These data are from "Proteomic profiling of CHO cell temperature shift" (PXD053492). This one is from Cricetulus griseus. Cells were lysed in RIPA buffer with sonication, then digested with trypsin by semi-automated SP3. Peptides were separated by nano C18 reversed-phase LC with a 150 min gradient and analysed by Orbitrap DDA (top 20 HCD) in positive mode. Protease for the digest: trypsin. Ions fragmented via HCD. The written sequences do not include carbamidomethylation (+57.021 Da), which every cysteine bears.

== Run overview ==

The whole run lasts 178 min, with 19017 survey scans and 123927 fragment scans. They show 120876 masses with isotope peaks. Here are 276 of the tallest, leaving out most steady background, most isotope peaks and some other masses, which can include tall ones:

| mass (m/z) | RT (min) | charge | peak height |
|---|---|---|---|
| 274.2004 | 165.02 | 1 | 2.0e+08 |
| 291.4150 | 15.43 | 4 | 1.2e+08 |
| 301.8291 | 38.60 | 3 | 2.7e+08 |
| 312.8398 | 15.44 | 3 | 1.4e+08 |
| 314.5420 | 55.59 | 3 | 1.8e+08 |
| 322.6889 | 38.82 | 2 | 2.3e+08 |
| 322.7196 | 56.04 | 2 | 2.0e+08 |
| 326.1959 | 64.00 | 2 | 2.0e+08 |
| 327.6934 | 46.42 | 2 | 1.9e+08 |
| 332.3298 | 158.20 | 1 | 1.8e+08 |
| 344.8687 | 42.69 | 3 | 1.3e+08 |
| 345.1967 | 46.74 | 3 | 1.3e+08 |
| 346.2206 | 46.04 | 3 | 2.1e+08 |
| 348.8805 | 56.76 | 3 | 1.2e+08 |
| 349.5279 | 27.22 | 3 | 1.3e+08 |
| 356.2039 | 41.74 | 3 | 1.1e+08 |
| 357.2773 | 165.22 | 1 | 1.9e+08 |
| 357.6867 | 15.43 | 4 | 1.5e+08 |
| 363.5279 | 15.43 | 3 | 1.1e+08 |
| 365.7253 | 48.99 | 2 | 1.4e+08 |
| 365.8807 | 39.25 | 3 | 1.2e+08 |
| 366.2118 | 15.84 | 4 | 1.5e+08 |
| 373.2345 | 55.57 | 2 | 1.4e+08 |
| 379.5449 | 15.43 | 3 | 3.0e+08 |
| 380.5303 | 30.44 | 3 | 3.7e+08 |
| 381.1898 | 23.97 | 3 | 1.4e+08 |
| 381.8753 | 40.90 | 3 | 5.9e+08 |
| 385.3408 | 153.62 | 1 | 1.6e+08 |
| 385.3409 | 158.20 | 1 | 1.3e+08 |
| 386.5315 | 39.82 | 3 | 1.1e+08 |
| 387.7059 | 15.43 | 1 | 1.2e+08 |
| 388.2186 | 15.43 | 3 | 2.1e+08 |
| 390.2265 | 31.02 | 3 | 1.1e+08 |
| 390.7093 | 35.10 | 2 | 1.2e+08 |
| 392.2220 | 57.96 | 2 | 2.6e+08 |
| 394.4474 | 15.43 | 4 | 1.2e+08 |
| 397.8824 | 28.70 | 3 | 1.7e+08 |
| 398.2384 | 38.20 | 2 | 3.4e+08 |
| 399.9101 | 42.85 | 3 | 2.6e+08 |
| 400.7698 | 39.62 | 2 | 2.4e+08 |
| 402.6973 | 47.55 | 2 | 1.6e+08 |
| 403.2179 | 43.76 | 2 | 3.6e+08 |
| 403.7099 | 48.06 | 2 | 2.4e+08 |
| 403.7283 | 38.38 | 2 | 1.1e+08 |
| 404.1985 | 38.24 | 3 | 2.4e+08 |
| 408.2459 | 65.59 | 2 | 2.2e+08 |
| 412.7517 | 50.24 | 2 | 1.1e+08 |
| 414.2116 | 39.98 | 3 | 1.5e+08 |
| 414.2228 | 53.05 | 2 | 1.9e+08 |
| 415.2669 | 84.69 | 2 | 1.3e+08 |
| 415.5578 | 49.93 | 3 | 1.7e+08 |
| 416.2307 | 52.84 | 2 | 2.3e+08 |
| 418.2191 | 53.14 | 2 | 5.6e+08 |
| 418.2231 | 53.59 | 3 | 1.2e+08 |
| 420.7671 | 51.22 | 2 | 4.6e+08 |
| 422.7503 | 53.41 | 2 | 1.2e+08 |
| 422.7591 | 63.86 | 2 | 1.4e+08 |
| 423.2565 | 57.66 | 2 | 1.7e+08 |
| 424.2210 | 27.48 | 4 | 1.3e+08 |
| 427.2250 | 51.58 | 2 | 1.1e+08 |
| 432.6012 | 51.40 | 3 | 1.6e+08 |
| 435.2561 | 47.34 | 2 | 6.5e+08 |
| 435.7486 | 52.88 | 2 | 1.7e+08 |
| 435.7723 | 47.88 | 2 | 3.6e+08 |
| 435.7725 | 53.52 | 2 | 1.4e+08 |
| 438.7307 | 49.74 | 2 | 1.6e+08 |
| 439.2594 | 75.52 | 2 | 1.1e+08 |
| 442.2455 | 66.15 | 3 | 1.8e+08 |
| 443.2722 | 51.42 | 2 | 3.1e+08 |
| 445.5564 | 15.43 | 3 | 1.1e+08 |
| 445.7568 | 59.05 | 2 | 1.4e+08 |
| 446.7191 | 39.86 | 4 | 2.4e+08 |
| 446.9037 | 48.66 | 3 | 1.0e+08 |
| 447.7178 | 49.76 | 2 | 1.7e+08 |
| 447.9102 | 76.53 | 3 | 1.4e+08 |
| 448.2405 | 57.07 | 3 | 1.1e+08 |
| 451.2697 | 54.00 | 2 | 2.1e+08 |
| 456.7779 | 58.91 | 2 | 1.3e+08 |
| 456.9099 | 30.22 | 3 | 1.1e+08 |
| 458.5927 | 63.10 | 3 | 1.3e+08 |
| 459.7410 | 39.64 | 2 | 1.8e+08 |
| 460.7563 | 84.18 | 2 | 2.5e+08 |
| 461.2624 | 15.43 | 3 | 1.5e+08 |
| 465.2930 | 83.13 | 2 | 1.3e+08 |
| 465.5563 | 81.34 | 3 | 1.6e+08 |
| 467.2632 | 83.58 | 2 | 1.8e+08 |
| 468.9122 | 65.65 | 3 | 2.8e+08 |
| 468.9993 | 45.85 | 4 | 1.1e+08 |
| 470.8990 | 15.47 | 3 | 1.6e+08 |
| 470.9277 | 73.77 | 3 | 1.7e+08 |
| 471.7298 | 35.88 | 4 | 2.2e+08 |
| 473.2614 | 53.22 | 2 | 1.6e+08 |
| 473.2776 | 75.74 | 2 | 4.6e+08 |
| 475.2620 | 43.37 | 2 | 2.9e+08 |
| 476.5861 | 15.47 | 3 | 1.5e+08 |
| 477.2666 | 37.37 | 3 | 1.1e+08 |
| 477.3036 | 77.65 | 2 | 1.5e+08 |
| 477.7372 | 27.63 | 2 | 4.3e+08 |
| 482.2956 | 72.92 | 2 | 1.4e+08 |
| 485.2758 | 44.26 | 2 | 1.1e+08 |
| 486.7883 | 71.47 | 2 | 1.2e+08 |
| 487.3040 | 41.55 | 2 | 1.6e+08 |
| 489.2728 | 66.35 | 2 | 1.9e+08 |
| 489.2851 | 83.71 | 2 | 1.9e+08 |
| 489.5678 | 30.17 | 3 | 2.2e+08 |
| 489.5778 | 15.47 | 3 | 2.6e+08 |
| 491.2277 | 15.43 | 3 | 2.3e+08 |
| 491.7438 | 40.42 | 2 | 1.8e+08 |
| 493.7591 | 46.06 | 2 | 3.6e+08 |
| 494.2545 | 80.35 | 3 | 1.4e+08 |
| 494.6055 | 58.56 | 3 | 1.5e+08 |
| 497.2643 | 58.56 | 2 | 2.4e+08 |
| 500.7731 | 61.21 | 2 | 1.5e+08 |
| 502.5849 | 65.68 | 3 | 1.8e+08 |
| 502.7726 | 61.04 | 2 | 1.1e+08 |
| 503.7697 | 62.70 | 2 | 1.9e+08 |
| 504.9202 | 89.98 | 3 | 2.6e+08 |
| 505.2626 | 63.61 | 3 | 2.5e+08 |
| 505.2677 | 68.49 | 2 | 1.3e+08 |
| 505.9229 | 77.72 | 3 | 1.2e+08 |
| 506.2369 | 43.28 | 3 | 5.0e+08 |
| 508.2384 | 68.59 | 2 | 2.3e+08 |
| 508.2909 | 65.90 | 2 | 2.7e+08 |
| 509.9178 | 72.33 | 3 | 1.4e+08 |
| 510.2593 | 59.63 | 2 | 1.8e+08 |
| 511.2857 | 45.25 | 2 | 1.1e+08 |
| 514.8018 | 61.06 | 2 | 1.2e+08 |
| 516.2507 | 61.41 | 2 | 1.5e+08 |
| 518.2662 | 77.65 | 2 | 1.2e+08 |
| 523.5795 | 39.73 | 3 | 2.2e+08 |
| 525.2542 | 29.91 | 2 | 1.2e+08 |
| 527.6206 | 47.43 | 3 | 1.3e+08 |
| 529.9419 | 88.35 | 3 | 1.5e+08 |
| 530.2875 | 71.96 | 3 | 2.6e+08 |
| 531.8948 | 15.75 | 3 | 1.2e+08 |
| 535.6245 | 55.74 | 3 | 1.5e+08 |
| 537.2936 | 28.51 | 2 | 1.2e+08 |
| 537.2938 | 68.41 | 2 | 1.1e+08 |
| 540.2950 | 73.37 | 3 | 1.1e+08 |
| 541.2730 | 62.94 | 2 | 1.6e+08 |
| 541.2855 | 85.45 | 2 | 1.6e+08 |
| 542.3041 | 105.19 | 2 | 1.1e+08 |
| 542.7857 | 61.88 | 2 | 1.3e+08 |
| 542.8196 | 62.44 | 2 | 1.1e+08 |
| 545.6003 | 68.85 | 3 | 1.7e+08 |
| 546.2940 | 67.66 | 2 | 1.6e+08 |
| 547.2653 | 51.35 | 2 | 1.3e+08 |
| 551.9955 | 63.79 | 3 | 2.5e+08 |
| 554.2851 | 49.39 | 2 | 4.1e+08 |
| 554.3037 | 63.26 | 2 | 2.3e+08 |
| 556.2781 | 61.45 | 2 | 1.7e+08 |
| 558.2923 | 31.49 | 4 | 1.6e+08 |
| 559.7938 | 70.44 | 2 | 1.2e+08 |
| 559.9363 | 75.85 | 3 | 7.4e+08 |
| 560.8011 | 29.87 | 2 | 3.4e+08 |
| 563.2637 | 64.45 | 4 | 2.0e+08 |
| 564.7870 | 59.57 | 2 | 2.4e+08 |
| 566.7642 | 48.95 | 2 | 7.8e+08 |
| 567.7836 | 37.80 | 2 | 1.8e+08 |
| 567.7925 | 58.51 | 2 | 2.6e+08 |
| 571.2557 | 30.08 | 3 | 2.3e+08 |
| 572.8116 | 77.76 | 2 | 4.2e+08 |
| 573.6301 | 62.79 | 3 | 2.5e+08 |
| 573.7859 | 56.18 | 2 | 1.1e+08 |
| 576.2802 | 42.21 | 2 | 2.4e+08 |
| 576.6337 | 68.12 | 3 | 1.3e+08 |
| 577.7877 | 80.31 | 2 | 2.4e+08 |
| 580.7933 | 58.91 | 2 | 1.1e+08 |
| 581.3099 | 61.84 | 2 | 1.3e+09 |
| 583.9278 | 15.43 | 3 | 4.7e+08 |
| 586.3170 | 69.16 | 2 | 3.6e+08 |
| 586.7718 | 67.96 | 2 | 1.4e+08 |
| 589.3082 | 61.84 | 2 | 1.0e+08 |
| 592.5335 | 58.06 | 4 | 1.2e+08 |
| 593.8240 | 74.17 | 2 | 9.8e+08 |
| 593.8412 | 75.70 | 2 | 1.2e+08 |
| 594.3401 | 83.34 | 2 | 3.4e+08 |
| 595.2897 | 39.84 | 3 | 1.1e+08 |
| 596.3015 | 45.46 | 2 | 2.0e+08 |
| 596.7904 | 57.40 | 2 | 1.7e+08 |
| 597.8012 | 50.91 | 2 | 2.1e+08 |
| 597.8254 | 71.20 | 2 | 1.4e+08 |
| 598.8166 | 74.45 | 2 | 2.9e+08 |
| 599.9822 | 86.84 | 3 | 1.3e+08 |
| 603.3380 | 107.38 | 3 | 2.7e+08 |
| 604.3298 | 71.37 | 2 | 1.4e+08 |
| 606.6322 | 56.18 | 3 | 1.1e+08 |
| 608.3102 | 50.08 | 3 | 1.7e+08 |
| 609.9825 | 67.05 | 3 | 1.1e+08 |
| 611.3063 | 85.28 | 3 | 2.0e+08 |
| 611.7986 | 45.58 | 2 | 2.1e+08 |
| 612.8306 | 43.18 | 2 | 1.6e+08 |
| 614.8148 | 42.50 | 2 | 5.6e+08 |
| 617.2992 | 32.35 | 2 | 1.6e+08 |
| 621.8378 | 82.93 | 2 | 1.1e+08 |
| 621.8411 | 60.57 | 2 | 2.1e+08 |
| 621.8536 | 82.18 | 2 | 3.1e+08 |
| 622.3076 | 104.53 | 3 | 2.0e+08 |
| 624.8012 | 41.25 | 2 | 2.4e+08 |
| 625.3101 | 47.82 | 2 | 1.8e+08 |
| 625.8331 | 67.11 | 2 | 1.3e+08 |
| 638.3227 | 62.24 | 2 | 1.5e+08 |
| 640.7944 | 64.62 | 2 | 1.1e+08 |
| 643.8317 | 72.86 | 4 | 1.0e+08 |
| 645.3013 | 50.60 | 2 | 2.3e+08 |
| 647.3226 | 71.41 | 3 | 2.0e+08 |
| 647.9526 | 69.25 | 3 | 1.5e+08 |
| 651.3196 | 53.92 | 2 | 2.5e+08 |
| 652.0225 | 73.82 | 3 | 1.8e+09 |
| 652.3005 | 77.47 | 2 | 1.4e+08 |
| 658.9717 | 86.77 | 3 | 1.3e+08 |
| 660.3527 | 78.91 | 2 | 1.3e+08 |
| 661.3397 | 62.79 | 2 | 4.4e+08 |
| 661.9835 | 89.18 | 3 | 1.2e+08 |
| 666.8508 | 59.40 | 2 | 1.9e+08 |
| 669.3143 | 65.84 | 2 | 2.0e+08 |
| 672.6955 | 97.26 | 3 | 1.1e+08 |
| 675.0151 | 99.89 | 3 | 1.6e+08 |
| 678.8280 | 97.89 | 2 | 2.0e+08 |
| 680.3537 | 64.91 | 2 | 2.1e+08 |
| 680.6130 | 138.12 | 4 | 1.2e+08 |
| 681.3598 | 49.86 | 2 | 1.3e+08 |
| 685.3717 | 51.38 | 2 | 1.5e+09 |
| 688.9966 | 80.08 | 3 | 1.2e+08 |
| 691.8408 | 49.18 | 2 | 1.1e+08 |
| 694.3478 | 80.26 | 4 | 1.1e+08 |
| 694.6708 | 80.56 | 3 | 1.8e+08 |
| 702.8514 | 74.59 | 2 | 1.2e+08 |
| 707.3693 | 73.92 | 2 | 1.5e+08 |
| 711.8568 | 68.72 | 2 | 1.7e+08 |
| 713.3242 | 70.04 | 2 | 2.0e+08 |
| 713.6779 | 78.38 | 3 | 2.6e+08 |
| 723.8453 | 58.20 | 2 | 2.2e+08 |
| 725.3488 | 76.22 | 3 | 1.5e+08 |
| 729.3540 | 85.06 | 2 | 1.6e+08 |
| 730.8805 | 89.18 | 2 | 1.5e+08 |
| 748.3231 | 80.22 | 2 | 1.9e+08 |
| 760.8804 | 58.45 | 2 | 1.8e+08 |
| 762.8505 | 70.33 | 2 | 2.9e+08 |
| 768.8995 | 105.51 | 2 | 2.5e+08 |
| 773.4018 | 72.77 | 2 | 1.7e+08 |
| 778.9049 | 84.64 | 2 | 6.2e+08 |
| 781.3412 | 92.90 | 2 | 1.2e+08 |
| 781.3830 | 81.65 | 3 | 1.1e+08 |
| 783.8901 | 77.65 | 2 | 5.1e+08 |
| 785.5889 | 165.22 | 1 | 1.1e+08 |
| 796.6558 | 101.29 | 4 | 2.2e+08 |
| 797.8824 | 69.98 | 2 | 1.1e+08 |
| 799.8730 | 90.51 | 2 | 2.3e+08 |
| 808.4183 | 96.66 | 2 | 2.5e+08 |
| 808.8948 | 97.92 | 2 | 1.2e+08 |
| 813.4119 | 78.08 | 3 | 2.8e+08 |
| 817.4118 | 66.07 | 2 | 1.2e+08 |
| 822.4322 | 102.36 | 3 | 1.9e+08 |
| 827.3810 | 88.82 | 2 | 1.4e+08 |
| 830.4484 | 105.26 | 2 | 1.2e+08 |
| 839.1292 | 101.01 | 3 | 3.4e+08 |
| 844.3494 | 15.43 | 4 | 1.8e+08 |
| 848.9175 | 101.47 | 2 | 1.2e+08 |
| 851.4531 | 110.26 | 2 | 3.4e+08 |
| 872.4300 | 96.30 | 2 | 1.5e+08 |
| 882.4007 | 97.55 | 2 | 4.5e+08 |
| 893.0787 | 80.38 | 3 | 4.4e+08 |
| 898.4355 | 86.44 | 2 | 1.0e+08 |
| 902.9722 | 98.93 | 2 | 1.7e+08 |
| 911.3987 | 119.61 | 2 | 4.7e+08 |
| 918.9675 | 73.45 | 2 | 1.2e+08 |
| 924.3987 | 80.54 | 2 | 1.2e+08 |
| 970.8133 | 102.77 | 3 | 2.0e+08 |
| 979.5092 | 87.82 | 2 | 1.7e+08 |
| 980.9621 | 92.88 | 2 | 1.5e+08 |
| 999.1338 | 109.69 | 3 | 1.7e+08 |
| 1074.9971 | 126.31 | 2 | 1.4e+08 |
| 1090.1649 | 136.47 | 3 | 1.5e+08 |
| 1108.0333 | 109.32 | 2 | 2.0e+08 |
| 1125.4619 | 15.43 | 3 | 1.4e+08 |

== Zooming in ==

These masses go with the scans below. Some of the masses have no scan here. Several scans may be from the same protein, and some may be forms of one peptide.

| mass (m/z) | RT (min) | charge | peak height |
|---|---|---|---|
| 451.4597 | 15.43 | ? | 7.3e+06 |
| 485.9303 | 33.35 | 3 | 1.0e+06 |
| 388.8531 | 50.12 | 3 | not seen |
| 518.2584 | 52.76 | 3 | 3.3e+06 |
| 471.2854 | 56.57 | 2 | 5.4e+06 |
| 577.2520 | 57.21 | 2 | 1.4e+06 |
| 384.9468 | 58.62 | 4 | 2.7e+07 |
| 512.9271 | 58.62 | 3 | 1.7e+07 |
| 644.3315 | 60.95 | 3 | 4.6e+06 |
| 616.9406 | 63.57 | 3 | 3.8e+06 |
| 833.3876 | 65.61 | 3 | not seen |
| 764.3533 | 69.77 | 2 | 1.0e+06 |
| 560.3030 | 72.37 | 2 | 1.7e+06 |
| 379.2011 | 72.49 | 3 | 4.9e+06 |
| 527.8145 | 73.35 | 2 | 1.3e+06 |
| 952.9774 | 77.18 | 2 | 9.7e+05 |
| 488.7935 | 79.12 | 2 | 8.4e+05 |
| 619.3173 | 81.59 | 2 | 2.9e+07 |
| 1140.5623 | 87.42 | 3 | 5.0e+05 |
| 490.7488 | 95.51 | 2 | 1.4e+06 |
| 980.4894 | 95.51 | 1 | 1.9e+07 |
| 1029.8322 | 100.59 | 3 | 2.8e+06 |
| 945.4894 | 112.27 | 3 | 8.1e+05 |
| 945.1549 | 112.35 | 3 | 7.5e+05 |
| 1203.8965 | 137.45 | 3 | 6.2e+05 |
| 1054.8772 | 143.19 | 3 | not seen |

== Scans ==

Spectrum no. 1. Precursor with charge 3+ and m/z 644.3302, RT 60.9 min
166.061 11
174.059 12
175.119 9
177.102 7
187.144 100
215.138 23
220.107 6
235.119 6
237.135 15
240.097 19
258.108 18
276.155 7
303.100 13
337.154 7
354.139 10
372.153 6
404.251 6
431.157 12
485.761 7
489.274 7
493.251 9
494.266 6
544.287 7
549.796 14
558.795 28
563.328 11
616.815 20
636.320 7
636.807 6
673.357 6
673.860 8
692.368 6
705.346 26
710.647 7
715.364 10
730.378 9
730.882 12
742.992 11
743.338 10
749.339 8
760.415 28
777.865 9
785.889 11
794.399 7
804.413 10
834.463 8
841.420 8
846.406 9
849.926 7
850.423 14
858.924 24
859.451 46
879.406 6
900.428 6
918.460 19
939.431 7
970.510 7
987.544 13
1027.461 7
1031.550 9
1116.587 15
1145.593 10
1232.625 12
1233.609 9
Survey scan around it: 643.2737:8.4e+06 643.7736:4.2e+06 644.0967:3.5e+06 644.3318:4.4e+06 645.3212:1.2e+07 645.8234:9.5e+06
Assignments: 187.144 -> a2; 215.138 -> b2; 354.139 -> int. EQN-H2O; 372.153 -> int. EQN; 489.274 -> y4; 616.815 -> y11++; 673.357 -> y12++; 673.860 -> y12++ M+1; 705.346 -> y6; 730.378 -> y13++; 730.882 -> y13++ M+1; 785.889 -> y14-NH3++; 794.399 -> y14++; 804.413 -> y7; 849.926 -> y15-H2O++; 850.423 -> y15-NH3++; 858.924 -> y15++; 900.428 -> b8; 918.460 -> y8; 1031.550 -> y9; 1145.593 -> y10; 1232.625 -> y11
Possible sequences:
- TIEQNLSNINVSEADRK: almost certain, 99%
Protein: Condensin complex subunit 2 (Ncaph, A0A9J7JTW2)

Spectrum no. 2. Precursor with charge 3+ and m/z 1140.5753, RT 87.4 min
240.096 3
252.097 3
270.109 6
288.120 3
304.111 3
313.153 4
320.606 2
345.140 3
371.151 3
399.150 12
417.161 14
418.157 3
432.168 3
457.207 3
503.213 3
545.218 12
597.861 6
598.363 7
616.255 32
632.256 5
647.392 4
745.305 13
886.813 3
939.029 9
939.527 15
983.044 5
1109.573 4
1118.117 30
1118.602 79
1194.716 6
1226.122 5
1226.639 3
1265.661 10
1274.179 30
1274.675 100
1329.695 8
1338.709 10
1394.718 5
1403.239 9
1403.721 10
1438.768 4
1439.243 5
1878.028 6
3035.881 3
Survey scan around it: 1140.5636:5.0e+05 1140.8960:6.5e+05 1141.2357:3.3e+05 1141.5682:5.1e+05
Assignments: 270.109 -> b3-H2O; 288.120 -> b3; 304.111 -> int. SSE; 345.140 -> int. SEQ; 399.150 -> b4-H2O; 417.161 -> b4; 545.218 -> b5; 597.861 -> y11++; 598.363 -> y11++ M+1; 616.255 -> b6; 647.392 -> y12++; 745.305 -> b7; 939.029 -> y18++; 939.527 -> y18++ M+1; 1109.573 -> y22-NH3++; 1118.117 -> y22++; 1194.716 -> y11; 1265.661 -> y25-NH3++; 1274.179 -> y25++; 1329.695 -> y26-NH3++
Possible sequences:
- (+42.01)-ASSEQAEQPSQPSSSPGSENVVPREPLIATAVK: highly likely, 90%
Protein: Peroxisomal membrane protein PEX14 (Pex14, A0A8C2N2E8)

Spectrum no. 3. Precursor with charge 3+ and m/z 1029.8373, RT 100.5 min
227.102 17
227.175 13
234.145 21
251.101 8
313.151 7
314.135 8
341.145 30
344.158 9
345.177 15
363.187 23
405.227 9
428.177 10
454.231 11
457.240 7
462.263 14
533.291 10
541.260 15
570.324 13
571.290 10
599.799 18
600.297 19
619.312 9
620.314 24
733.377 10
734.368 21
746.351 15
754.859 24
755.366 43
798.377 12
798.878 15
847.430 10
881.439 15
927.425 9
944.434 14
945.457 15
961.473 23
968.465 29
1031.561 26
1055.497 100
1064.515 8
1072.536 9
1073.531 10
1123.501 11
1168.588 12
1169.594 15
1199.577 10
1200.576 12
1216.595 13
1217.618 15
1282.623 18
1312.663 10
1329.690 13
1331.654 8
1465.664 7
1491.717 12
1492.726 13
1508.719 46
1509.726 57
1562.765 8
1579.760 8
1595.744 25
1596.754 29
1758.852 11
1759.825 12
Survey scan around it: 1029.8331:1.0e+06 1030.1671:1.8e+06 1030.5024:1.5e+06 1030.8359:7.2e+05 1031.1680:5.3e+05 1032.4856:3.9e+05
Assignments: 227.102 -> int. PE; 227.175 -> b2; 234.145 -> y2; 251.101 -> int. YS; 313.151 -> int. NPT; 314.135 -> int. SPE; 341.145 -> int. PEN; 344.158 -> int. TNQ; 345.177 -> y3-H2O; 363.187 -> y3; 428.177 -> int. SPEN; 454.231 -> int. PENI; 457.240 -> int. ITNQ; 462.263 -> y4; 533.291 -> y5; 541.260 -> int. PENIS; 570.324 -> b5; 619.312 -> int. PTGLYS; 620.314 -> y6; 733.377 -> b6; 734.368 -> y7; 746.351 -> y14-NH3++; 754.859 -> y14++; 755.366 -> y14++ M+1; 798.377 -> y15++; 798.878 -> y15++ M+1; 847.430 -> b7; 881.439 -> y8; 944.434 -> b8-NH3; 961.473 -> b8; 968.465 -> y9; 1055.497 -> y10; 1168.588 -> y11; 1169.594 -> y11 M+1; 1199.577 -> b11-NH3; 1200.576 -> b11-NH3 M+1; 1216.595 -> b11; 1282.623 -> y12; 1312.663 -> b12-NH3; 1329.690 -> b12; 1492.726 -> b13; 1508.719 -> y14; 1509.726 -> y14 M+1; 1562.765 -> b14-NH3; 1579.760 -> b14; 1595.744 -> y15; 1596.754 -> y15 M+1
Possible sequences:
- IITNQYNNPTGLYSPENISSFNSAVESK: almost certain, 99%
Protein: PDZ and LIM domain 1 (elfin) (Pdlim1, G3HXY1)

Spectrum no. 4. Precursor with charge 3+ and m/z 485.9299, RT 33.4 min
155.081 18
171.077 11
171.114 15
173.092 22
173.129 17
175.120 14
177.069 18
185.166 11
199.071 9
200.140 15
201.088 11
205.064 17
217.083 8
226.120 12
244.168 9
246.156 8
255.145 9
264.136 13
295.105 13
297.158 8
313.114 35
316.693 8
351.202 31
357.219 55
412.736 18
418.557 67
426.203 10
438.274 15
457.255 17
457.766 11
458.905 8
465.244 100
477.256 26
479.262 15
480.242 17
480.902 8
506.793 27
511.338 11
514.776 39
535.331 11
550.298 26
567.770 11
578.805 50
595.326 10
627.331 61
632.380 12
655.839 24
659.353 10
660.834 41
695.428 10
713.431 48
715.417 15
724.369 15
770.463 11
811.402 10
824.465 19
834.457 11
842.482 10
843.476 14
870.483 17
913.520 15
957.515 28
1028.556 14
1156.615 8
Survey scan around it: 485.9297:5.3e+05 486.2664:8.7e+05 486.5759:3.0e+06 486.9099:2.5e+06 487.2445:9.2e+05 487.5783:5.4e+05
Assignments: 199.071 -> b2-H2O; 217.083 -> b2; 313.114 -> b3-H2O; 357.219 -> y6++; 412.736 -> y7-H2O++; 426.203 -> b4-H2O; 457.255 -> y8++; 506.793 -> y9++; 713.431 -> y6; 824.465 -> y7-H2O; 842.482 -> y7; 913.520 -> y8
Possible sequences:
- ESNLVAEPQKVNK: highly likely, 90%
Protein: Condensin complex subunit 2 (Ncaph, A0A9J7JTW2)
Likely interfering peptide: M(+15.99)GPGAASGGERPNLK/3 at m/z 486.58, with 205.064 -> b2; 870.483 -> y8; 957.515 -> y9; 1028.556 -> y10; 1156.615 -> y12

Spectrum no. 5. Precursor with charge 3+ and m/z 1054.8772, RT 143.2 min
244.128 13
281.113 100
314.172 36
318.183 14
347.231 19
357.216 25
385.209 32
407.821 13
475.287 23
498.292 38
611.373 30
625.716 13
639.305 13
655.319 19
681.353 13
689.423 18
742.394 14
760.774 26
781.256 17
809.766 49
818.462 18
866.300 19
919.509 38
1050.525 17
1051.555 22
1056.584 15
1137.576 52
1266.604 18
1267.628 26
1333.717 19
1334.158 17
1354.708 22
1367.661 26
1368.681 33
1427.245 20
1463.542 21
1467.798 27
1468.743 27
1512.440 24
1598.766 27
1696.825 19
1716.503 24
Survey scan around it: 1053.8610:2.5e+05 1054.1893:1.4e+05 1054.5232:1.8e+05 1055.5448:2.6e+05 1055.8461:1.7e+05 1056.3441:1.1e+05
Assignments: 314.172 -> b3; 347.231 -> y3; 357.216 -> a4; 385.209 -> b4; 475.287 -> y4; 498.292 -> b5; 611.373 -> b6; 689.423 -> y6; 818.462 -> y7; 919.509 -> y8; 1137.576 -> y10; 1266.604 -> y11; 1267.628 -> y22-H2O++; 1367.661 -> y12; 1468.743 -> y13; 1696.825 -> y15
Possible sequences:
- AELALLQEEIDKIVETTESMTETIQSLK: almost certain, 99%
Protein: Centromere protein Q (Cenpq, G3I6B1)

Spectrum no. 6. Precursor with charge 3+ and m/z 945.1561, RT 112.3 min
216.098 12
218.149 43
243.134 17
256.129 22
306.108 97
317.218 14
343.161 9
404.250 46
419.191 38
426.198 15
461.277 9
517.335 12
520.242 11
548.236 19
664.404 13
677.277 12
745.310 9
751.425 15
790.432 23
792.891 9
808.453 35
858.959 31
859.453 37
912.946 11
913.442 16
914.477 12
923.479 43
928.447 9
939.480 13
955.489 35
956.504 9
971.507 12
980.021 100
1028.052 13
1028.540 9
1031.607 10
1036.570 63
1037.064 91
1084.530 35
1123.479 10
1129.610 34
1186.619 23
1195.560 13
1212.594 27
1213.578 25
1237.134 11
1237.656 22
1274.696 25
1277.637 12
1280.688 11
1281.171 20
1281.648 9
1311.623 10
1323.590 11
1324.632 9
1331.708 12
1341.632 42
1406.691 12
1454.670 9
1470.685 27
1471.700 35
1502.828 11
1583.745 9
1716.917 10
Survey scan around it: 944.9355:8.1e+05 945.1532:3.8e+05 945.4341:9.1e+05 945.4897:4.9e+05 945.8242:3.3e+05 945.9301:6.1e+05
Assignments: 256.129 -> b3-H2O; 343.161 -> b4-H2O; 461.277 -> y4; 745.310 -> b7-NH3; 751.425 -> y13++; 790.432 -> y7; 858.959 -> y15++; 914.477 -> y16-H2O++; 923.479 -> y16++; 939.480 -> precursor-NH3+++; 971.507 -> y17-NH3++; 980.021 -> y17++; 1028.052 -> y18-NH3++; 1031.607 -> y9; 1036.570 -> y18++; 1037.064 -> y18++ M+1; 1129.610 -> y19++; 1186.619 -> y20++; 1237.134 -> y21++; 1274.696 -> y11; 1280.688 -> y22++; 1716.917 -> y15
Possible sequences:
- ATTSTNWILESQNINELKSEINSLK: almost certain, 99%
Protein: Peroxisomal membrane protein PEX14 (Pex14, A0A8C2N2E8)

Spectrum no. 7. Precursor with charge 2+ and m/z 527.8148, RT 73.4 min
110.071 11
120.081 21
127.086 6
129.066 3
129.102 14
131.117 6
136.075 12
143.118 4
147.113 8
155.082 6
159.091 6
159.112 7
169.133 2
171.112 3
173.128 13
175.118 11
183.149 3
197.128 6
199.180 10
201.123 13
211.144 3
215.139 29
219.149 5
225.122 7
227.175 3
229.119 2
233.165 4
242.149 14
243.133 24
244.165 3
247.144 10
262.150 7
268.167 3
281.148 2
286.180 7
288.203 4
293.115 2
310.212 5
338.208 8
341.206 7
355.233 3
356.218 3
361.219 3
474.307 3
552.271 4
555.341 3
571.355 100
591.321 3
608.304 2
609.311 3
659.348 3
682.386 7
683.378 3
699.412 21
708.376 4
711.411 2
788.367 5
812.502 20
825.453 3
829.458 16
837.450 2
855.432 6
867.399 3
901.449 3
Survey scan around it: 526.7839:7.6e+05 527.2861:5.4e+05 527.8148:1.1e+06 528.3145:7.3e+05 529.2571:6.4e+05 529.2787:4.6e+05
Assignments: 175.118 -> y1; 183.149 -> int. PL-CO; 199.180 -> int. LL-CO; 211.144 -> int. PL; 215.139 -> a2; 225.122 -> b2-H2O; 227.175 -> int. LL; 242.149 -> int. LQ; 243.133 -> b2; 262.150 -> y2; 286.180 -> y5++; 310.212 -> int. PLV; 338.208 -> b3-H2O; 341.206 -> y6-H2O++; 355.233 -> int. LLQ; 356.218 -> b3; 361.219 -> y3; 474.307 -> y4; 571.355 -> y5; 682.386 -> y6-NH3; 699.412 -> y6; 812.502 -> y7
Possible sequences:
- ELLQPLVSR: almost certain, 99%
Protein: ATP-dependent RNA helicase (Ddx51, A0A3L7HMZ7)

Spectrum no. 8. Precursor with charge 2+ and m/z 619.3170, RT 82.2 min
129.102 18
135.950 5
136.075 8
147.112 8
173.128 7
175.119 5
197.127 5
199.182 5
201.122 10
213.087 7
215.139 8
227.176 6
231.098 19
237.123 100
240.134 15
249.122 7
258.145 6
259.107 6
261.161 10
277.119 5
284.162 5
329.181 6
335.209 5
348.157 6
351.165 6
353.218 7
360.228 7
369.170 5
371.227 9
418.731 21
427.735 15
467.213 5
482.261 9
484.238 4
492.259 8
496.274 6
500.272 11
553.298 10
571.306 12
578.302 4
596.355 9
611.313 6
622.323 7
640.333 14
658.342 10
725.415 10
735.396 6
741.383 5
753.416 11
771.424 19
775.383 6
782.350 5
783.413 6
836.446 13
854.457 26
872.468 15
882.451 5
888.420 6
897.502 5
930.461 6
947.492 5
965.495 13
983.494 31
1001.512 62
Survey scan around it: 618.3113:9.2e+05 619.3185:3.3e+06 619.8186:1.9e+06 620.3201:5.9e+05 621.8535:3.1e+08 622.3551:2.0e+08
Assignments: 173.128 -> int. SI-CO; 197.127 -> int. IT-H2O; 201.122 -> int. SI; 213.087 -> int. TE-H2O; 215.139 -> int. IT; 231.098 -> int. TE; 237.123 -> y2; 240.134 -> b2-H2O; 249.122 -> int. EF-CO; 258.145 -> b2; 259.107 -> int. EF-H2O; 277.119 -> int. EF; 348.157 -> y3-H2O; 353.218 -> b3-H2O; 371.227 -> b3; 427.735 -> b8-H2O++; 467.213 -> y4; 482.261 -> b4-H2O; 492.259 -> b9-H2O++; 500.272 -> b4; 553.298 -> b5-H2O; 571.306 -> b5; 640.333 -> b6-H2O; 658.342 -> b6; 753.416 -> b7-H2O; 771.424 -> b7; 854.457 -> b8-H2O; 872.468 -> b8; 983.494 -> b9-H2O; 1001.512 -> b9
Possible sequences:
- EKLEASITEFA: almost certain, 99%
Protein: Thioredoxin (Txn, A0A8C2LND3)

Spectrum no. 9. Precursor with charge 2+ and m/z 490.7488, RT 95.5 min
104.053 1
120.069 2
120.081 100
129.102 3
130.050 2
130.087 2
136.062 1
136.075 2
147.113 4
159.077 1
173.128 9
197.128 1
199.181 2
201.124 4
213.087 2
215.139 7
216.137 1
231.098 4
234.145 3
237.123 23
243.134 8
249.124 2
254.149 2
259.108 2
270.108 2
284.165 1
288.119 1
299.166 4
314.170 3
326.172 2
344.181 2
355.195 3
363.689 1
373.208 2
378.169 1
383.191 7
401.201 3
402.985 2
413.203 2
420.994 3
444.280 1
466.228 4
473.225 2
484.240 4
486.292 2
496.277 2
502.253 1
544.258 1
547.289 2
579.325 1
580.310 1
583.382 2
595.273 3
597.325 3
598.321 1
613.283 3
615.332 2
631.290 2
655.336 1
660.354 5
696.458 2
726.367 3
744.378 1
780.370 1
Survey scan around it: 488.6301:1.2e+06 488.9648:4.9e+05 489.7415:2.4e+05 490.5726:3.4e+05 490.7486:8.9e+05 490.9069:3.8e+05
Compared with scan 8, this peptide measures about 257.14 Da lighter. Recurring here: scan 8's y2. Moved by the same mass: scan 8's b4 to 243.134 (b2 here), b5 to 314.170 (b3 here), b6 to 401.201 (b4 here), b8 to 615.332 (b6 here), b9 to 744.378 (b7 here).
Assignments: 120.081 -> imm F; 159.077 -> int. AS; 173.128 -> int. SI-CO; 201.124 -> int. SI; 213.087 -> int. TE-H2O; 215.139 -> a2; 231.098 -> int. TE; 237.123 -> y2; 243.134 -> b2; 270.108 -> int. EAS-H2O; 288.119 -> int. EAS; 314.170 -> b3; 326.172 -> int. ITE-H2O; 344.181 -> int. ITE; 373.208 -> a4; 383.191 -> b4-H2O; 401.201 -> b4; 496.277 -> b5-H2O; 597.325 -> b6-H2O; 615.332 -> b6; 726.367 -> b7-H2O; 744.378 -> b7
Possible sequences:
- LEASITEFA: highly likely, 95%
Protein: Thioredoxin (Txn, A0A8C2LND3)

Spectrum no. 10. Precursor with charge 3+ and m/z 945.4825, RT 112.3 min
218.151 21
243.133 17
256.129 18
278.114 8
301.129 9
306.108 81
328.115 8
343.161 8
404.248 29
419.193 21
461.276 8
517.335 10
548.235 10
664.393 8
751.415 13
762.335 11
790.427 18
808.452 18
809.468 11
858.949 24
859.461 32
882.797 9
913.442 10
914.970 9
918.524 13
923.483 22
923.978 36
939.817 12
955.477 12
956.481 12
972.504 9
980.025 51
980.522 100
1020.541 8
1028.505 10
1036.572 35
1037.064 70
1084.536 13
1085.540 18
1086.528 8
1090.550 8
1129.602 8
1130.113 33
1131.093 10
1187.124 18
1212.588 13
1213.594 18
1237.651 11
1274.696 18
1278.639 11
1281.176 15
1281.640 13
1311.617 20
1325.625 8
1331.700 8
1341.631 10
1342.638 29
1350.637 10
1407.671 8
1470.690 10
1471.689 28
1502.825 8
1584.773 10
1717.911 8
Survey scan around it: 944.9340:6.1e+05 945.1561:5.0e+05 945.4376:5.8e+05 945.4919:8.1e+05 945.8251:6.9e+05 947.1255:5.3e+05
Relative to scan 6, the neutral mass is about 0.98 Da heavier. Shared peaks include that scan's y4, y7 and y11. Shifted by that mass, divided by the ion's charge: scan 6's y15 to 1717.911, y15++ to 859.461, y16++ to 923.978, y17++ to 980.522, y18++ to 1037.064.
Assignments: 256.129 -> b3-H2O; 343.161 -> b4-H2O; 461.276 -> y4; 762.335 -> b7; 790.427 -> y7; 859.461 -> y15++; 914.970 -> y16-H2O++; 918.524 -> y8; 923.978 -> y16++; 939.817 -> precursor-NH3+++; 980.522 -> y17++; 1037.064 -> y18++; 1130.113 -> y19++; 1187.124 -> y20++; 1237.651 -> y21++; 1274.696 -> y11; 1281.176 -> y22++; 1331.700 -> y23++; 1502.825 -> y13; 1717.911 -> y15
Possible sequences:
- ATTSTNWILESQN(+0.98)INELKSEINSLK: more likely than not, 70%
- ATTSTNWILESQ(+0.98)NINELKSEINSLK: less likely, 25%
Same sequence; the site is what is uncertain.
Protein: Peroxisomal membrane protein PEX14 (Pex14, A0A8C2N2E8)

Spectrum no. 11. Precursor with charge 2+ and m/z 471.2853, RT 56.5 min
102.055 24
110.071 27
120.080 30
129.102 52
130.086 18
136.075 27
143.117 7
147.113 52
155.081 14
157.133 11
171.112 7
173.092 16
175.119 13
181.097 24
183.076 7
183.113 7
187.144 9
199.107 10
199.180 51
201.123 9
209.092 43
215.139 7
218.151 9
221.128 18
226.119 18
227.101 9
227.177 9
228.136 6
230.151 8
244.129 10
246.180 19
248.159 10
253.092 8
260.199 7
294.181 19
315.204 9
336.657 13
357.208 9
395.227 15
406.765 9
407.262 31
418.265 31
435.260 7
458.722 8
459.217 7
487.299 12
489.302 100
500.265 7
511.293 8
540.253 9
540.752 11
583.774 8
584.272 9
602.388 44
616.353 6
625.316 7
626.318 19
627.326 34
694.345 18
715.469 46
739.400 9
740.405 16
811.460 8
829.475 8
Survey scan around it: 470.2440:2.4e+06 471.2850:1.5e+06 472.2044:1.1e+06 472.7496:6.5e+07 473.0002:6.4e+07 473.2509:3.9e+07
Assignments: 102.055 -> a1; 129.102 -> y1-H2O; 130.086 -> y1-NH3; 147.113 -> y1; 199.107 -> a2; 201.123 -> y4-NH3++; 209.092 -> b2-H2O; 226.119 -> int. ATA-H2O; 227.101 -> b2; 244.129 -> int. ATA; 246.180 -> y2; 406.765 -> y8++; 418.265 -> y4; 435.260 -> b4-H2O; 489.302 -> y5; 602.388 -> y6; 715.469 -> y7
Possible sequences:
- EPLIATAVK: almost certain, 99%
Protein: Peroxisomal membrane protein PEX14 (Pex14, A0A8C2N2E8)

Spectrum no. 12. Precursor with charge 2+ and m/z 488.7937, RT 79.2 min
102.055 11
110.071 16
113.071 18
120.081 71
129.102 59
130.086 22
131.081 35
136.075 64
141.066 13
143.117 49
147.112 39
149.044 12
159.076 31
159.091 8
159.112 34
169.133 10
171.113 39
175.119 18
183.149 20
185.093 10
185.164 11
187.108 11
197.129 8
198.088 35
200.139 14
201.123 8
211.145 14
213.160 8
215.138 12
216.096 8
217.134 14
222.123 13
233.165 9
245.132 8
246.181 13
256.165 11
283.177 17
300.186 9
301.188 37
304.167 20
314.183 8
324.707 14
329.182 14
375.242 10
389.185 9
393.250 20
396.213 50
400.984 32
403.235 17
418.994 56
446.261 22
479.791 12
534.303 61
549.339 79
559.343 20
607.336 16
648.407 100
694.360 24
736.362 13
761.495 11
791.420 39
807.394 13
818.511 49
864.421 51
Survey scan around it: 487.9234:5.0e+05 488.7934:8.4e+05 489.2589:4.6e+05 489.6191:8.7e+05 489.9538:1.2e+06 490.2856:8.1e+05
Assignments: 120.081 -> imm F; 129.102 -> y1-H2O; 130.086 -> y1-NH3; 131.081 -> a2; 141.066 -> b2-H2O; 147.112 -> y1; 159.076 -> b2; 198.088 -> b3-H2O; 216.096 -> b3; 246.181 -> y2; 256.165 -> int. VGV; 301.188 -> a4; 304.167 -> int. GVF; 324.707 -> y6++; 329.182 -> b4; 375.242 -> y3-H2O; 393.250 -> y3; 403.235 -> int. VGVF; 479.791 -> precursor-H2O++; 549.339 -> y5; 648.407 -> y6; 761.495 -> y7; 818.511 -> y8
Possible sequences:
- GTGIVGVFVK: almost certain, 99%
Protein: PDZ and LIM domain 1 (elfin) (Pdlim1, G3HXY1)

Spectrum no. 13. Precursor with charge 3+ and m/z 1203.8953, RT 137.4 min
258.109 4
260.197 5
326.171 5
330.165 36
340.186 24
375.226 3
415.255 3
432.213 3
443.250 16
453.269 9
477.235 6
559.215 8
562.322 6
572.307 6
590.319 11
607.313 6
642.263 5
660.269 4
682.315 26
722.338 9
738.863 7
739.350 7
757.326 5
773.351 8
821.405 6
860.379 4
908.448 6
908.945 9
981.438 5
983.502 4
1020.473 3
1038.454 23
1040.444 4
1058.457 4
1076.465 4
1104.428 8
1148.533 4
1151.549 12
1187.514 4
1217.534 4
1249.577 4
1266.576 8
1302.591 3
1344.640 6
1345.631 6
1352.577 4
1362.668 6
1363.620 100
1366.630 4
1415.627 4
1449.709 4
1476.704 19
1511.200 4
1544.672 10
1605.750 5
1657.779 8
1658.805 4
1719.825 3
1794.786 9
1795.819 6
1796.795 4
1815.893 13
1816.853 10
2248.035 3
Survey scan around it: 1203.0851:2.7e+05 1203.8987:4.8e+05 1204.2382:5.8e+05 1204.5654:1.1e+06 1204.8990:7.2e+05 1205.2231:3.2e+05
Assignments: 260.197 -> y2; 326.171 -> int. LPD; 330.165 -> b3; 340.186 -> int. EPL; 375.226 -> y3; 415.255 -> a4; 443.250 -> b4; 453.269 -> int. PLEL; 559.215 -> int. PSDMQ; 562.322 -> a5; 572.307 -> b5-H2O; 590.319 -> b5; 607.313 -> y5; 660.269 -> int. PSDMQT; 682.315 -> y12++; 722.338 -> y6; 738.863 -> y13++; 821.405 -> y7; 908.448 -> y16++; 908.945 -> y16++ M+1; 981.438 -> y8; 1020.473 -> b9; 1038.454 -> y9; 1148.533 -> b10; 1151.549 -> y10; 1249.577 -> b11; 1266.576 -> y11; 1344.640 -> b12-H2O; 1345.631 -> b12-NH3; 1362.668 -> b12; 1363.620 -> y12; 1449.709 -> b13; 1476.704 -> y13; 1605.750 -> y14; 1794.786 -> b16; 1815.893 -> y16; 2248.035 -> y20
Possible sequences:
- SELLFPSDMQTLSSEEPLELPDLGCVDMTDLK: almost certain, 99%
Protein: Condensin complex subunit 2 (Ncaph, A0A9J7JTW2)

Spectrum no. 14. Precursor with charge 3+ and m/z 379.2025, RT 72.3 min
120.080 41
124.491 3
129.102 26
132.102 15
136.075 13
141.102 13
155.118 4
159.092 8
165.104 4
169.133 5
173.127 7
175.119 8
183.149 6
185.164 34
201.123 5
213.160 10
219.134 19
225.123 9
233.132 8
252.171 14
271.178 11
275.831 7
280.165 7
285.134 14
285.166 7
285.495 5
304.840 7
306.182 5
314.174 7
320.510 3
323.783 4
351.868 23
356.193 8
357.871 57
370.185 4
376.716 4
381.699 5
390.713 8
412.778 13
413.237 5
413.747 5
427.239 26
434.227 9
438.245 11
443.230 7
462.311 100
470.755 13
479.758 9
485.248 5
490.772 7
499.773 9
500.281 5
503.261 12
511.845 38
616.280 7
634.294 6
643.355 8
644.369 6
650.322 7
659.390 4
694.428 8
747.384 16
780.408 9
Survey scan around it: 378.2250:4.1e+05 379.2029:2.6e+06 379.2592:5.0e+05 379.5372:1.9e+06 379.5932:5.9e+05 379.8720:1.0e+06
Assignments: 120.080 -> imm F; 132.102 -> y1; 201.123 -> y2-H2O; 219.134 -> y2; 233.132 -> a2; 356.193 -> y3; 357.871 -> precursor-CH4SO+++; 381.699 -> b6-H2O++; 390.713 -> b6++; 438.245 -> y7++; 485.248 -> y4-H2O; 503.261 -> y4; 650.322 -> y5; 747.384 -> y6; 780.408 -> b6
Possible sequences:
- M(+15.99)IKPFFHSL: almost certain, 99%
Protein: Thioredoxin (Txn, A0A8C2LND3)

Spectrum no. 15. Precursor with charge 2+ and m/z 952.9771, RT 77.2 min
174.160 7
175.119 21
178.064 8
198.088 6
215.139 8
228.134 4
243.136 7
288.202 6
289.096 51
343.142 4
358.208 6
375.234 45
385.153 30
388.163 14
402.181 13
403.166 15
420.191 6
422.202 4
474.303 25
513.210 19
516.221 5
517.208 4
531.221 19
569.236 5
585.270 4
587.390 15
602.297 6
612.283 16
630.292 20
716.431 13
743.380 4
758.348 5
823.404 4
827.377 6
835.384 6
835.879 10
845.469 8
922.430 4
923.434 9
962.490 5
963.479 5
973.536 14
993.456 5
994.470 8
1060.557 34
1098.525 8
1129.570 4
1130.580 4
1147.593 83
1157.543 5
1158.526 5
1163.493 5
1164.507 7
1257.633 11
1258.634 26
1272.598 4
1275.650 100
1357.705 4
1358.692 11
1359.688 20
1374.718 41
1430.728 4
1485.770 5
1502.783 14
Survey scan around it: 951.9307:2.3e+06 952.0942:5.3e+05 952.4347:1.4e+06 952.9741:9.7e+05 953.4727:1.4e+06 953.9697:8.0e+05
Assignments: 175.119 -> y1; 215.139 -> a2; 228.134 -> int. QV; 243.136 -> b2; 288.202 -> y2; 289.096 -> int. CQ; 358.208 -> y3-NH3; 375.234 -> y3; 385.153 -> b3-H2O; 388.163 -> int. CQV; 402.181 -> int. LCQ; 403.166 -> b3; 474.303 -> y4; 513.210 -> b4-H2O; 516.221 -> int. CQVQ; 531.221 -> b4; 587.390 -> y5; 602.297 -> a5; 612.283 -> b5-H2O; 630.292 -> b5; 716.431 -> y6; 743.380 -> y13-NH3++; 758.348 -> b6; 823.404 -> y14-NH3++; 827.377 -> b7-H2O; 845.469 -> y7; 973.536 -> y8; 1060.557 -> y9; 1129.570 -> y10-H2O; 1130.580 -> y10-NH3; 1147.593 -> y10; 1257.633 -> y11-H2O; 1258.634 -> y11-NH3; 1275.650 -> y11; 1357.705 -> y12-NH3; 1374.718 -> y12; 1485.770 -> y13-NH3; 1502.783 -> y13
Possible sequences:
- ELCQVQSSQEEIVSLR: highly likely, 90%
Protein: Condensin complex subunit 2 (Ncaph, A0A9J7JTW2)

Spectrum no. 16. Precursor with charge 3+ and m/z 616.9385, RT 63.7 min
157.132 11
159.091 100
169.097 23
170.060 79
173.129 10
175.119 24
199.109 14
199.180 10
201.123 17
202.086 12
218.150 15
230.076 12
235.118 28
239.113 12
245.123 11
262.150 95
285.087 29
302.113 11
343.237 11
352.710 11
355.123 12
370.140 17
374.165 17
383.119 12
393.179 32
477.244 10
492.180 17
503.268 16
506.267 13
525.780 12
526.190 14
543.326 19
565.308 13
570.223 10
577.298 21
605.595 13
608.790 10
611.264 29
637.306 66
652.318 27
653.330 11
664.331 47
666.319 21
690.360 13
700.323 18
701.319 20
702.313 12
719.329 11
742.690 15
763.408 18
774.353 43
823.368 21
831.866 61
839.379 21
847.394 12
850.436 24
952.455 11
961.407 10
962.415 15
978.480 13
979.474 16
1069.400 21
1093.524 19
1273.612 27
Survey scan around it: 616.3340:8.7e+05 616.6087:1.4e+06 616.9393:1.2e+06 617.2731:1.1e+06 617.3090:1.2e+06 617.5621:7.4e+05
Assignments: 159.091 -> imm W; 245.123 -> y4-NH3++; 302.113 -> b2; 393.179 -> y3; 506.267 -> y4; 577.298 -> y5; 611.264 -> precursor-NH3+++; 664.331 -> y6; 666.319 -> y12++; 763.408 -> y7; 774.353 -> y14++; 823.368 -> y15-NH3++; 831.866 -> y15++; 850.436 -> y8; 979.474 -> y9; 1069.400 -> b9-NH3; 1093.524 -> y10
Possible sequences:
- WDSETHNESVSALMDK: almost certain, 99%
Protein: Condensin complex subunit 2 (Ncaph, A0A9J7JTW2)

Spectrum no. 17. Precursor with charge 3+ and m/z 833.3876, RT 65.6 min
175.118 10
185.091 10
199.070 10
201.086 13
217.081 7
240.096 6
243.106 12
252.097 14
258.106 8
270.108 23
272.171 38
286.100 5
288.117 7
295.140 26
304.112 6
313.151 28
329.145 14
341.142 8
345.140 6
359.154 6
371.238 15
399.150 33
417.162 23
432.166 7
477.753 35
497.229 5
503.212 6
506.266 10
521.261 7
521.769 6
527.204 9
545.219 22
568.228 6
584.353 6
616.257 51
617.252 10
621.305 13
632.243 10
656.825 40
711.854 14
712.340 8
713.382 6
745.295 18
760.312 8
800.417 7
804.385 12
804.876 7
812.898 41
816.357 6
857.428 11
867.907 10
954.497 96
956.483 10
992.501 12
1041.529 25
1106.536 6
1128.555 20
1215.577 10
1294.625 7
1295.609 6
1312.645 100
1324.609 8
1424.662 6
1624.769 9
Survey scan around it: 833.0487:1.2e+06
Assignments: 175.118 -> y1; 185.091 -> int. PS; 199.070 -> int. SE-H2O; 201.086 -> int. AE; 217.081 -> int. SE; 240.096 -> int. EQ-H2O; 258.106 -> int. EQ; 272.171 -> y2; 286.100 -> int. SSE-H2O; 295.140 -> int. QPS-H2O; 304.112 -> int. SSE; 313.151 -> int. QPS; 329.145 -> int. EQA; 345.140 -> int. SEQ; 359.154 -> int. PSSS; 371.238 -> y3; 477.753 -> y9++; 497.229 -> int. PSQPS; 521.261 -> y10++; 584.353 -> y5; 617.252 -> b6; 656.825 -> y13++; 711.854 -> y14-H2O++; 712.340 -> y14-NH3++; 713.382 -> y6; 800.417 -> y7; 804.385 -> y16-NH3++; 812.898 -> y16++; 867.907 -> y17-H2O++; 954.497 -> y9; 1041.529 -> y10; 1128.555 -> y11; 1215.577 -> y12; 1294.625 -> y13-H2O; 1295.609 -> y13-NH3; 1312.645 -> y13; 1624.769 -> y16
Possible sequences:
- (+43.01)-ASSEQAEQPSQPSSSPGSENVVPR: about even, 45%
Protein: Peroxisomal membrane protein PEX14 (Pex14, A0A8C2N2E8), if the peptide is right

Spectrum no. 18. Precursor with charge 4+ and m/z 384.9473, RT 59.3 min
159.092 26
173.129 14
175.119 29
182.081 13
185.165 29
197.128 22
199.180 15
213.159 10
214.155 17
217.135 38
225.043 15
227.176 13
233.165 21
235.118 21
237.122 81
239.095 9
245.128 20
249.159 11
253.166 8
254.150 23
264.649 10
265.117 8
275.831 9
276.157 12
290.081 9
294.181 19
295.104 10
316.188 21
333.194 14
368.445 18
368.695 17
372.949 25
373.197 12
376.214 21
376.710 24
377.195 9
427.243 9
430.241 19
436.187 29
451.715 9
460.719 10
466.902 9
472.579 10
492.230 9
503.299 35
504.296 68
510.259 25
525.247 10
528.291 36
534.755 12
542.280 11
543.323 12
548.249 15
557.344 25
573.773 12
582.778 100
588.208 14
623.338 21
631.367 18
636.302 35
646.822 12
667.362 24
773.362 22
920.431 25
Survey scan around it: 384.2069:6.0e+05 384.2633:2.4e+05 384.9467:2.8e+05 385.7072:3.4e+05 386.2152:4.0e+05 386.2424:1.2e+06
Assignments: 217.135 -> a2; 276.157 -> y2; 436.187 -> y3; 451.715 -> y7-H2O++; 460.719 -> y7++; 525.247 -> y8-H2O++; 573.773 -> y9-H2O++; 582.778 -> y9++; 636.302 -> y5; 646.822 -> y10++; 773.362 -> y6; 920.431 -> y7
Possible sequences:
- MIKPFFHSLCEK: almost certain, 99%
Protein: Thioredoxin (Txn, A0A8C2LND3)

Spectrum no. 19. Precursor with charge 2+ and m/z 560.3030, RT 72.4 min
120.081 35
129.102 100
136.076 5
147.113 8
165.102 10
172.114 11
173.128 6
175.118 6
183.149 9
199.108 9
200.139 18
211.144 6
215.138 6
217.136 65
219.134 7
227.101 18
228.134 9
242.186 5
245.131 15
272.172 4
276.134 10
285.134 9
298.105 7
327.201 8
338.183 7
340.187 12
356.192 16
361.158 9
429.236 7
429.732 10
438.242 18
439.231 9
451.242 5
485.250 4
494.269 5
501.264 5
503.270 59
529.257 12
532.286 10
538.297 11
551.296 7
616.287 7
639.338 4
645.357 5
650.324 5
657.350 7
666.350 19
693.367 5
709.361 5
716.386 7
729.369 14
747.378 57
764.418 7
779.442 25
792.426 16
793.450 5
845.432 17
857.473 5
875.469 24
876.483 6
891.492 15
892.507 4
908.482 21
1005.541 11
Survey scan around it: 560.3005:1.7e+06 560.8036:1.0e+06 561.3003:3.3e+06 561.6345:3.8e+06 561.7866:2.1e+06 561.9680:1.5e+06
Compared with scan 14, the neutral mass is about 15.99 Da lighter. Shared peaks include that scan's y2, y3, y4, y5, y6 and y7++. Moved by the same mass: scan 14's b6 to 764.418.
Assignments: 120.081 -> imm F; 217.136 -> a2; 219.134 -> y2; 242.186 -> int. IK; 245.131 -> b2; 285.134 -> int. FH; 338.183 -> y3-H2O; 356.192 -> y3; 429.236 -> y7-H2O++; 429.732 -> y7-NH3++; 438.242 -> y7++; 451.242 -> b7++; 485.250 -> y4-H2O; 503.270 -> y4; 529.257 -> int. PFFH; 551.296 -> precursor-H2O++; 616.287 -> int. PFFHS; 650.324 -> y5; 729.369 -> y6-H2O; 747.378 -> y6; 764.418 -> b6; 857.473 -> y7-H2O; 875.469 -> y7
Possible sequences:
- MIKPFFHSL: almost certain, 99%
Protein: Thioredoxin (Txn, A0A8C2LND3)

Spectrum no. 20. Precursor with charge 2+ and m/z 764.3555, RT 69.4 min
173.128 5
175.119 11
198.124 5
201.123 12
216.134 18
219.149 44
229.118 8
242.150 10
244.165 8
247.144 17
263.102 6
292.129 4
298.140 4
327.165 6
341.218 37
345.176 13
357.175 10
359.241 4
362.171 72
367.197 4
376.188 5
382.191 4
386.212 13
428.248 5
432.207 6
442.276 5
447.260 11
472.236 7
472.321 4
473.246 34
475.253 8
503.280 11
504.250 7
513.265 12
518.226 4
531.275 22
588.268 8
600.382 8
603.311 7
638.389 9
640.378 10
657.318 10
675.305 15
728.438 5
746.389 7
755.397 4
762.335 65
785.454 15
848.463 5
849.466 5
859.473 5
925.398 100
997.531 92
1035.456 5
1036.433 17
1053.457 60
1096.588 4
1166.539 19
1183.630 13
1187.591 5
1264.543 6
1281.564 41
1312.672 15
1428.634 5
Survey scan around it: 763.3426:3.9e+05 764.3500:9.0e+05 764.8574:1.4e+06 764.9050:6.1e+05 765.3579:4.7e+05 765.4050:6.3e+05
Assignments: 175.119 -> y1; 201.123 -> int. DL-CO; 219.149 -> a2; 229.118 -> int. DL; 242.150 -> int. LQ; 247.144 -> b2; 263.102 -> int. FD; 292.129 -> int. QY; 357.175 -> int. DLQ; 362.171 -> b3; 376.188 -> int. FDL; 386.212 -> y3; 447.260 -> a4; 473.246 -> y4; 475.253 -> b4; 518.226 -> y9-H2O++; 588.268 -> y5; 603.311 -> b5; 675.305 -> y6; 762.335 -> y7; 925.398 -> y8; 1036.433 -> y9-NH3; 1053.457 -> y9; 1166.539 -> y10; 1264.543 -> y11-NH3; 1281.564 -> y11; 1428.634 -> y12
Possible sequences:
- VFDLQYSSDSPNR: almost certain, 99%
Protein: Condensin complex subunit 2 (Ncaph, A0A9J7JTW2)
Likely interfering peptide: SKESVPDFPLSPPK/2 at m/z 764.40, with 216.134 -> b2; 244.165 -> y2; 341.218 -> y3; 345.176 -> b3; 428.248 -> y4; 432.207 -> b4; 531.275 -> b5; 638.389 -> y6; 785.454 -> y7; 997.531 -> y9; 1183.630 -> y11; 1187.591 -> b11; 1312.672 -> y12

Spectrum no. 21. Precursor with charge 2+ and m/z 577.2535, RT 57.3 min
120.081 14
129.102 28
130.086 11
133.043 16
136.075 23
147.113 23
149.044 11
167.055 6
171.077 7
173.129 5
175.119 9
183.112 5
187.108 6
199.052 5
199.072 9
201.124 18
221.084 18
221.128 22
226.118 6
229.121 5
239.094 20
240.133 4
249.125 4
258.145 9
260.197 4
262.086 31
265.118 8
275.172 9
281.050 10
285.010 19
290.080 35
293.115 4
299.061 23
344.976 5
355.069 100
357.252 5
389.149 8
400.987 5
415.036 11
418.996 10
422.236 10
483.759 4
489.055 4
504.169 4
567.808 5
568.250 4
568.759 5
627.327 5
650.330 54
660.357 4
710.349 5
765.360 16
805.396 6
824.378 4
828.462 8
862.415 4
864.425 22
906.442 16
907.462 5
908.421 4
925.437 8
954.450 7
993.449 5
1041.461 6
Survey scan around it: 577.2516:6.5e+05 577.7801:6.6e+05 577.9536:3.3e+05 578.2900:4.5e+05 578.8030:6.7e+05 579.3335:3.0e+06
Assignments: 120.081 -> imm F; 129.102 -> y1-H2O; 130.086 -> y1-NH3; 133.043 -> a1; 147.113 -> y1; 258.145 -> y2-NH3; 262.086 -> a2; 275.172 -> y2; 290.080 -> b2; 389.149 -> b3; 422.236 -> y3; 504.169 -> b4; 568.250 -> precursor-H2O++; 650.330 -> y5; 765.360 -> y6; 864.425 -> y7
Possible sequences:
- CEVDPMFQK: almost certain, 99%
Protein: Condensin complex subunit 2 (Ncaph, A0A9J7JTW2)

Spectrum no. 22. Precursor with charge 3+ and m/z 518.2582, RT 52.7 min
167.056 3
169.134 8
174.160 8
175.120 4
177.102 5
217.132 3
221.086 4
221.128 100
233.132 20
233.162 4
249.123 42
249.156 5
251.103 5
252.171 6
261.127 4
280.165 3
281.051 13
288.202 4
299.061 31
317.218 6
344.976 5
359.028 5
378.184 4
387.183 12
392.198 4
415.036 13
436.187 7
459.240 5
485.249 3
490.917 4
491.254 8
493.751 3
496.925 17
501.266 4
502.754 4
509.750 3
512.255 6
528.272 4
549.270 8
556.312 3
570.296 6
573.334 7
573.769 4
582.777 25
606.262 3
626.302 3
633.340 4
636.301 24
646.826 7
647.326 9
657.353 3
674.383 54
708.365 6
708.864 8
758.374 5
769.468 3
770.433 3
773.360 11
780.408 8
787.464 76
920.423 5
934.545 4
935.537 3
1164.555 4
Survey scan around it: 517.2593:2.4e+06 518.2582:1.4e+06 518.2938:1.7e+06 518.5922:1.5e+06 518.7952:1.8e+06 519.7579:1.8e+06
Compared with scan 18, this peptide measures about 15.99 Da heavier. Shared peaks include scan 18's y3, y5, y6, y7, y9++ and y10++.
Assignments: 233.132 -> a2; 261.127 -> b2; 378.184 -> y6-H2O++; 387.183 -> y6++; 392.198 -> int. PFF; 436.187 -> y3; 459.240 -> b7++; 485.249 -> int. FHSL; 493.751 -> b8-H2O++; 496.925 -> precursor-CH4SO+++; 502.754 -> b8++; 512.255 -> precursor-H2O+++; 549.270 -> y4; 573.769 -> y9-H2O++; 582.777 -> y9++; 633.340 -> b5; 636.301 -> y5; 646.826 -> y10++; 647.326 -> y10++ M+1; 773.360 -> y6; 780.408 -> b6; 920.423 -> y7; 1164.555 -> y9
Possible sequences:
- M(+15.99)IKPFFHSLCEK: almost certain, 99%
Protein: Thioredoxin (Txn, A0A8C2LND3)
Likely interfering peptide: TFITQQGIK/2 at m/z 518.29, with 249.123 -> b2; 317.218 -> y3; 573.334 -> y5; 674.383 -> y6; 787.464 -> y7

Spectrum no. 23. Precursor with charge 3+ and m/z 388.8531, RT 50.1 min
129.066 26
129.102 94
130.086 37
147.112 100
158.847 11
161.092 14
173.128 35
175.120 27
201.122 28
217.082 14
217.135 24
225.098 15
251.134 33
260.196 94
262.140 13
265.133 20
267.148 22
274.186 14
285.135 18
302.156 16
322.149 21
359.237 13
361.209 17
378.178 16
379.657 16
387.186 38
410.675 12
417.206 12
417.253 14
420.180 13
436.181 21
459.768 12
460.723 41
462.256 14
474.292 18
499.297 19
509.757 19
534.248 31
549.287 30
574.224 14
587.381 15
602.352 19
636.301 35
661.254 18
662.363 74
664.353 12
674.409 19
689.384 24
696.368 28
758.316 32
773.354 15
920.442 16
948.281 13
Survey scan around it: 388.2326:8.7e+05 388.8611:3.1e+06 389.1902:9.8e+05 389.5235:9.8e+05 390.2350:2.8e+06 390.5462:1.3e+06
Relative to scan 18, this peptide measures about 372.22 Da lighter. The peaks in common include that scan's y3, y5, y6, y7 and y7++.
Assignments: 129.102 -> y1-H2O; 130.086 -> y1-NH3; 147.112 -> y1; 217.135 -> a2; 265.133 -> b4++; 378.178 -> y6-H2O++; 387.186 -> y6++; 436.181 -> y3; 460.723 -> y7++; 534.248 -> y8++; 636.301 -> y5; 773.354 -> y6; 920.442 -> y7
Possible sequences:
- PFFHSLCEK: almost certain, 99%
Protein: Thioredoxin (Txn, A0A8C2LND3)

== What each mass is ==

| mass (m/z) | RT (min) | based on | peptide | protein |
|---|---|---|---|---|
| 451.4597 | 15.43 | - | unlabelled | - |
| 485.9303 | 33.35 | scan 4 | ESNLVAEPQKVNK | Ncaph |
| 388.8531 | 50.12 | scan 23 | PFFHSLCEK | Txn |
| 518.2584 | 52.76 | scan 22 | M(+15.99)IKPFFHSLCEK | Txn |
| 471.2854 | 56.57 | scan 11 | EPLIATAVK | Pex14 |
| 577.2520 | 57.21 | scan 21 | CEVDPMFQK | Ncaph |
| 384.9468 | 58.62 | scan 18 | MIKPFFHSLCEK | Txn |
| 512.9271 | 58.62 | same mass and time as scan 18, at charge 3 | MIKPFFHSLCEK | Txn |
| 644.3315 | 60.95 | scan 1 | TIEQNLSNINVSEADRK | Ncaph |
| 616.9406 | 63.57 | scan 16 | WDSETHNESVSALMDK | Ncaph |
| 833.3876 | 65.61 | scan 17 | (+43.01)-ASSEQAEQPSQPSSSPGSENVVPR (only a guess) | Pex14, if the peptide is right |
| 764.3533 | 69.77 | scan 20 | VFDLQYSSDSPNR | Ncaph |
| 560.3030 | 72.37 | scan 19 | MIKPFFHSL | Txn |
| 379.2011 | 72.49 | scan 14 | M(+15.99)IKPFFHSL | Txn |
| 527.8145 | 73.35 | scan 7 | ELLQPLVSR | Ddx51 |
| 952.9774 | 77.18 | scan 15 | ELCQVQSSQEEIVSLR | Ncaph |
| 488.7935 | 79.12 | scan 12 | GTGIVGVFVK | Pdlim1 |
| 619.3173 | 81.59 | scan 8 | EKLEASITEFA | Txn |
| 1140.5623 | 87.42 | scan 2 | (+42.01)-ASSEQAEQPSQPSSSPGSENVVPREPLIATAVK | Pex14 |
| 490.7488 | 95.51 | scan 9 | LEASITEFA | Txn |
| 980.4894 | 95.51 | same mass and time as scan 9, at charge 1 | LEASITEFA | Txn |
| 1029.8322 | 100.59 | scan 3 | IITNQYNNPTGLYSPENISSFNSAVESK | Pdlim1 |
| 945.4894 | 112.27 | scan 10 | ATTSTNWILESQN(+0.98)INELKSEINSLK (site uncertain) | Pex14 |
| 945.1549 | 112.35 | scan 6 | ATTSTNWILESQNINELKSEINSLK | Pex14 |
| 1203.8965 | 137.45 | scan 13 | SELLFPSDMQTLSSEEPLELPDLGCVDMTDLK | Ncaph |
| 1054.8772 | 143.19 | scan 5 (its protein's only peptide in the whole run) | AELALLQEEIDKIVETTESMTETIQSLK | Cenpq (rests on one peptide) |

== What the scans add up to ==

- Scans 1, 4, 13, 15, 16, 20 and 21: 7 peptides of Condensin complex subunit 2 (Ncaph, A0A9J7JTW2). These scans cover residues 73-85, 216-241, 266-297, 321-336, 388-403 and 611-623 of its 734 residues.
- Scans 2, 6, 10 and 11: 3 peptides of Peroxisomal membrane protein PEX14 (Pex14, A0A8C2N2E8). These scans cover residues 2-34 and 196-220 of its 378 residues. Scan 17 may belong here too.
- Scans 3 and 12: 2 peptides of PDZ and LIM domain 1 (elfin) (Pdlim1, G3HXY1). These scans cover residues 139-166 and 264-273 of its 329 residues.
- Scans 8, 9, 14, 18, 19, 22 and 23: 5 peptides of Thioredoxin (Txn, A0A8C2LND3). These scans cover residues 37-48 and 95-105 of its 105 residues.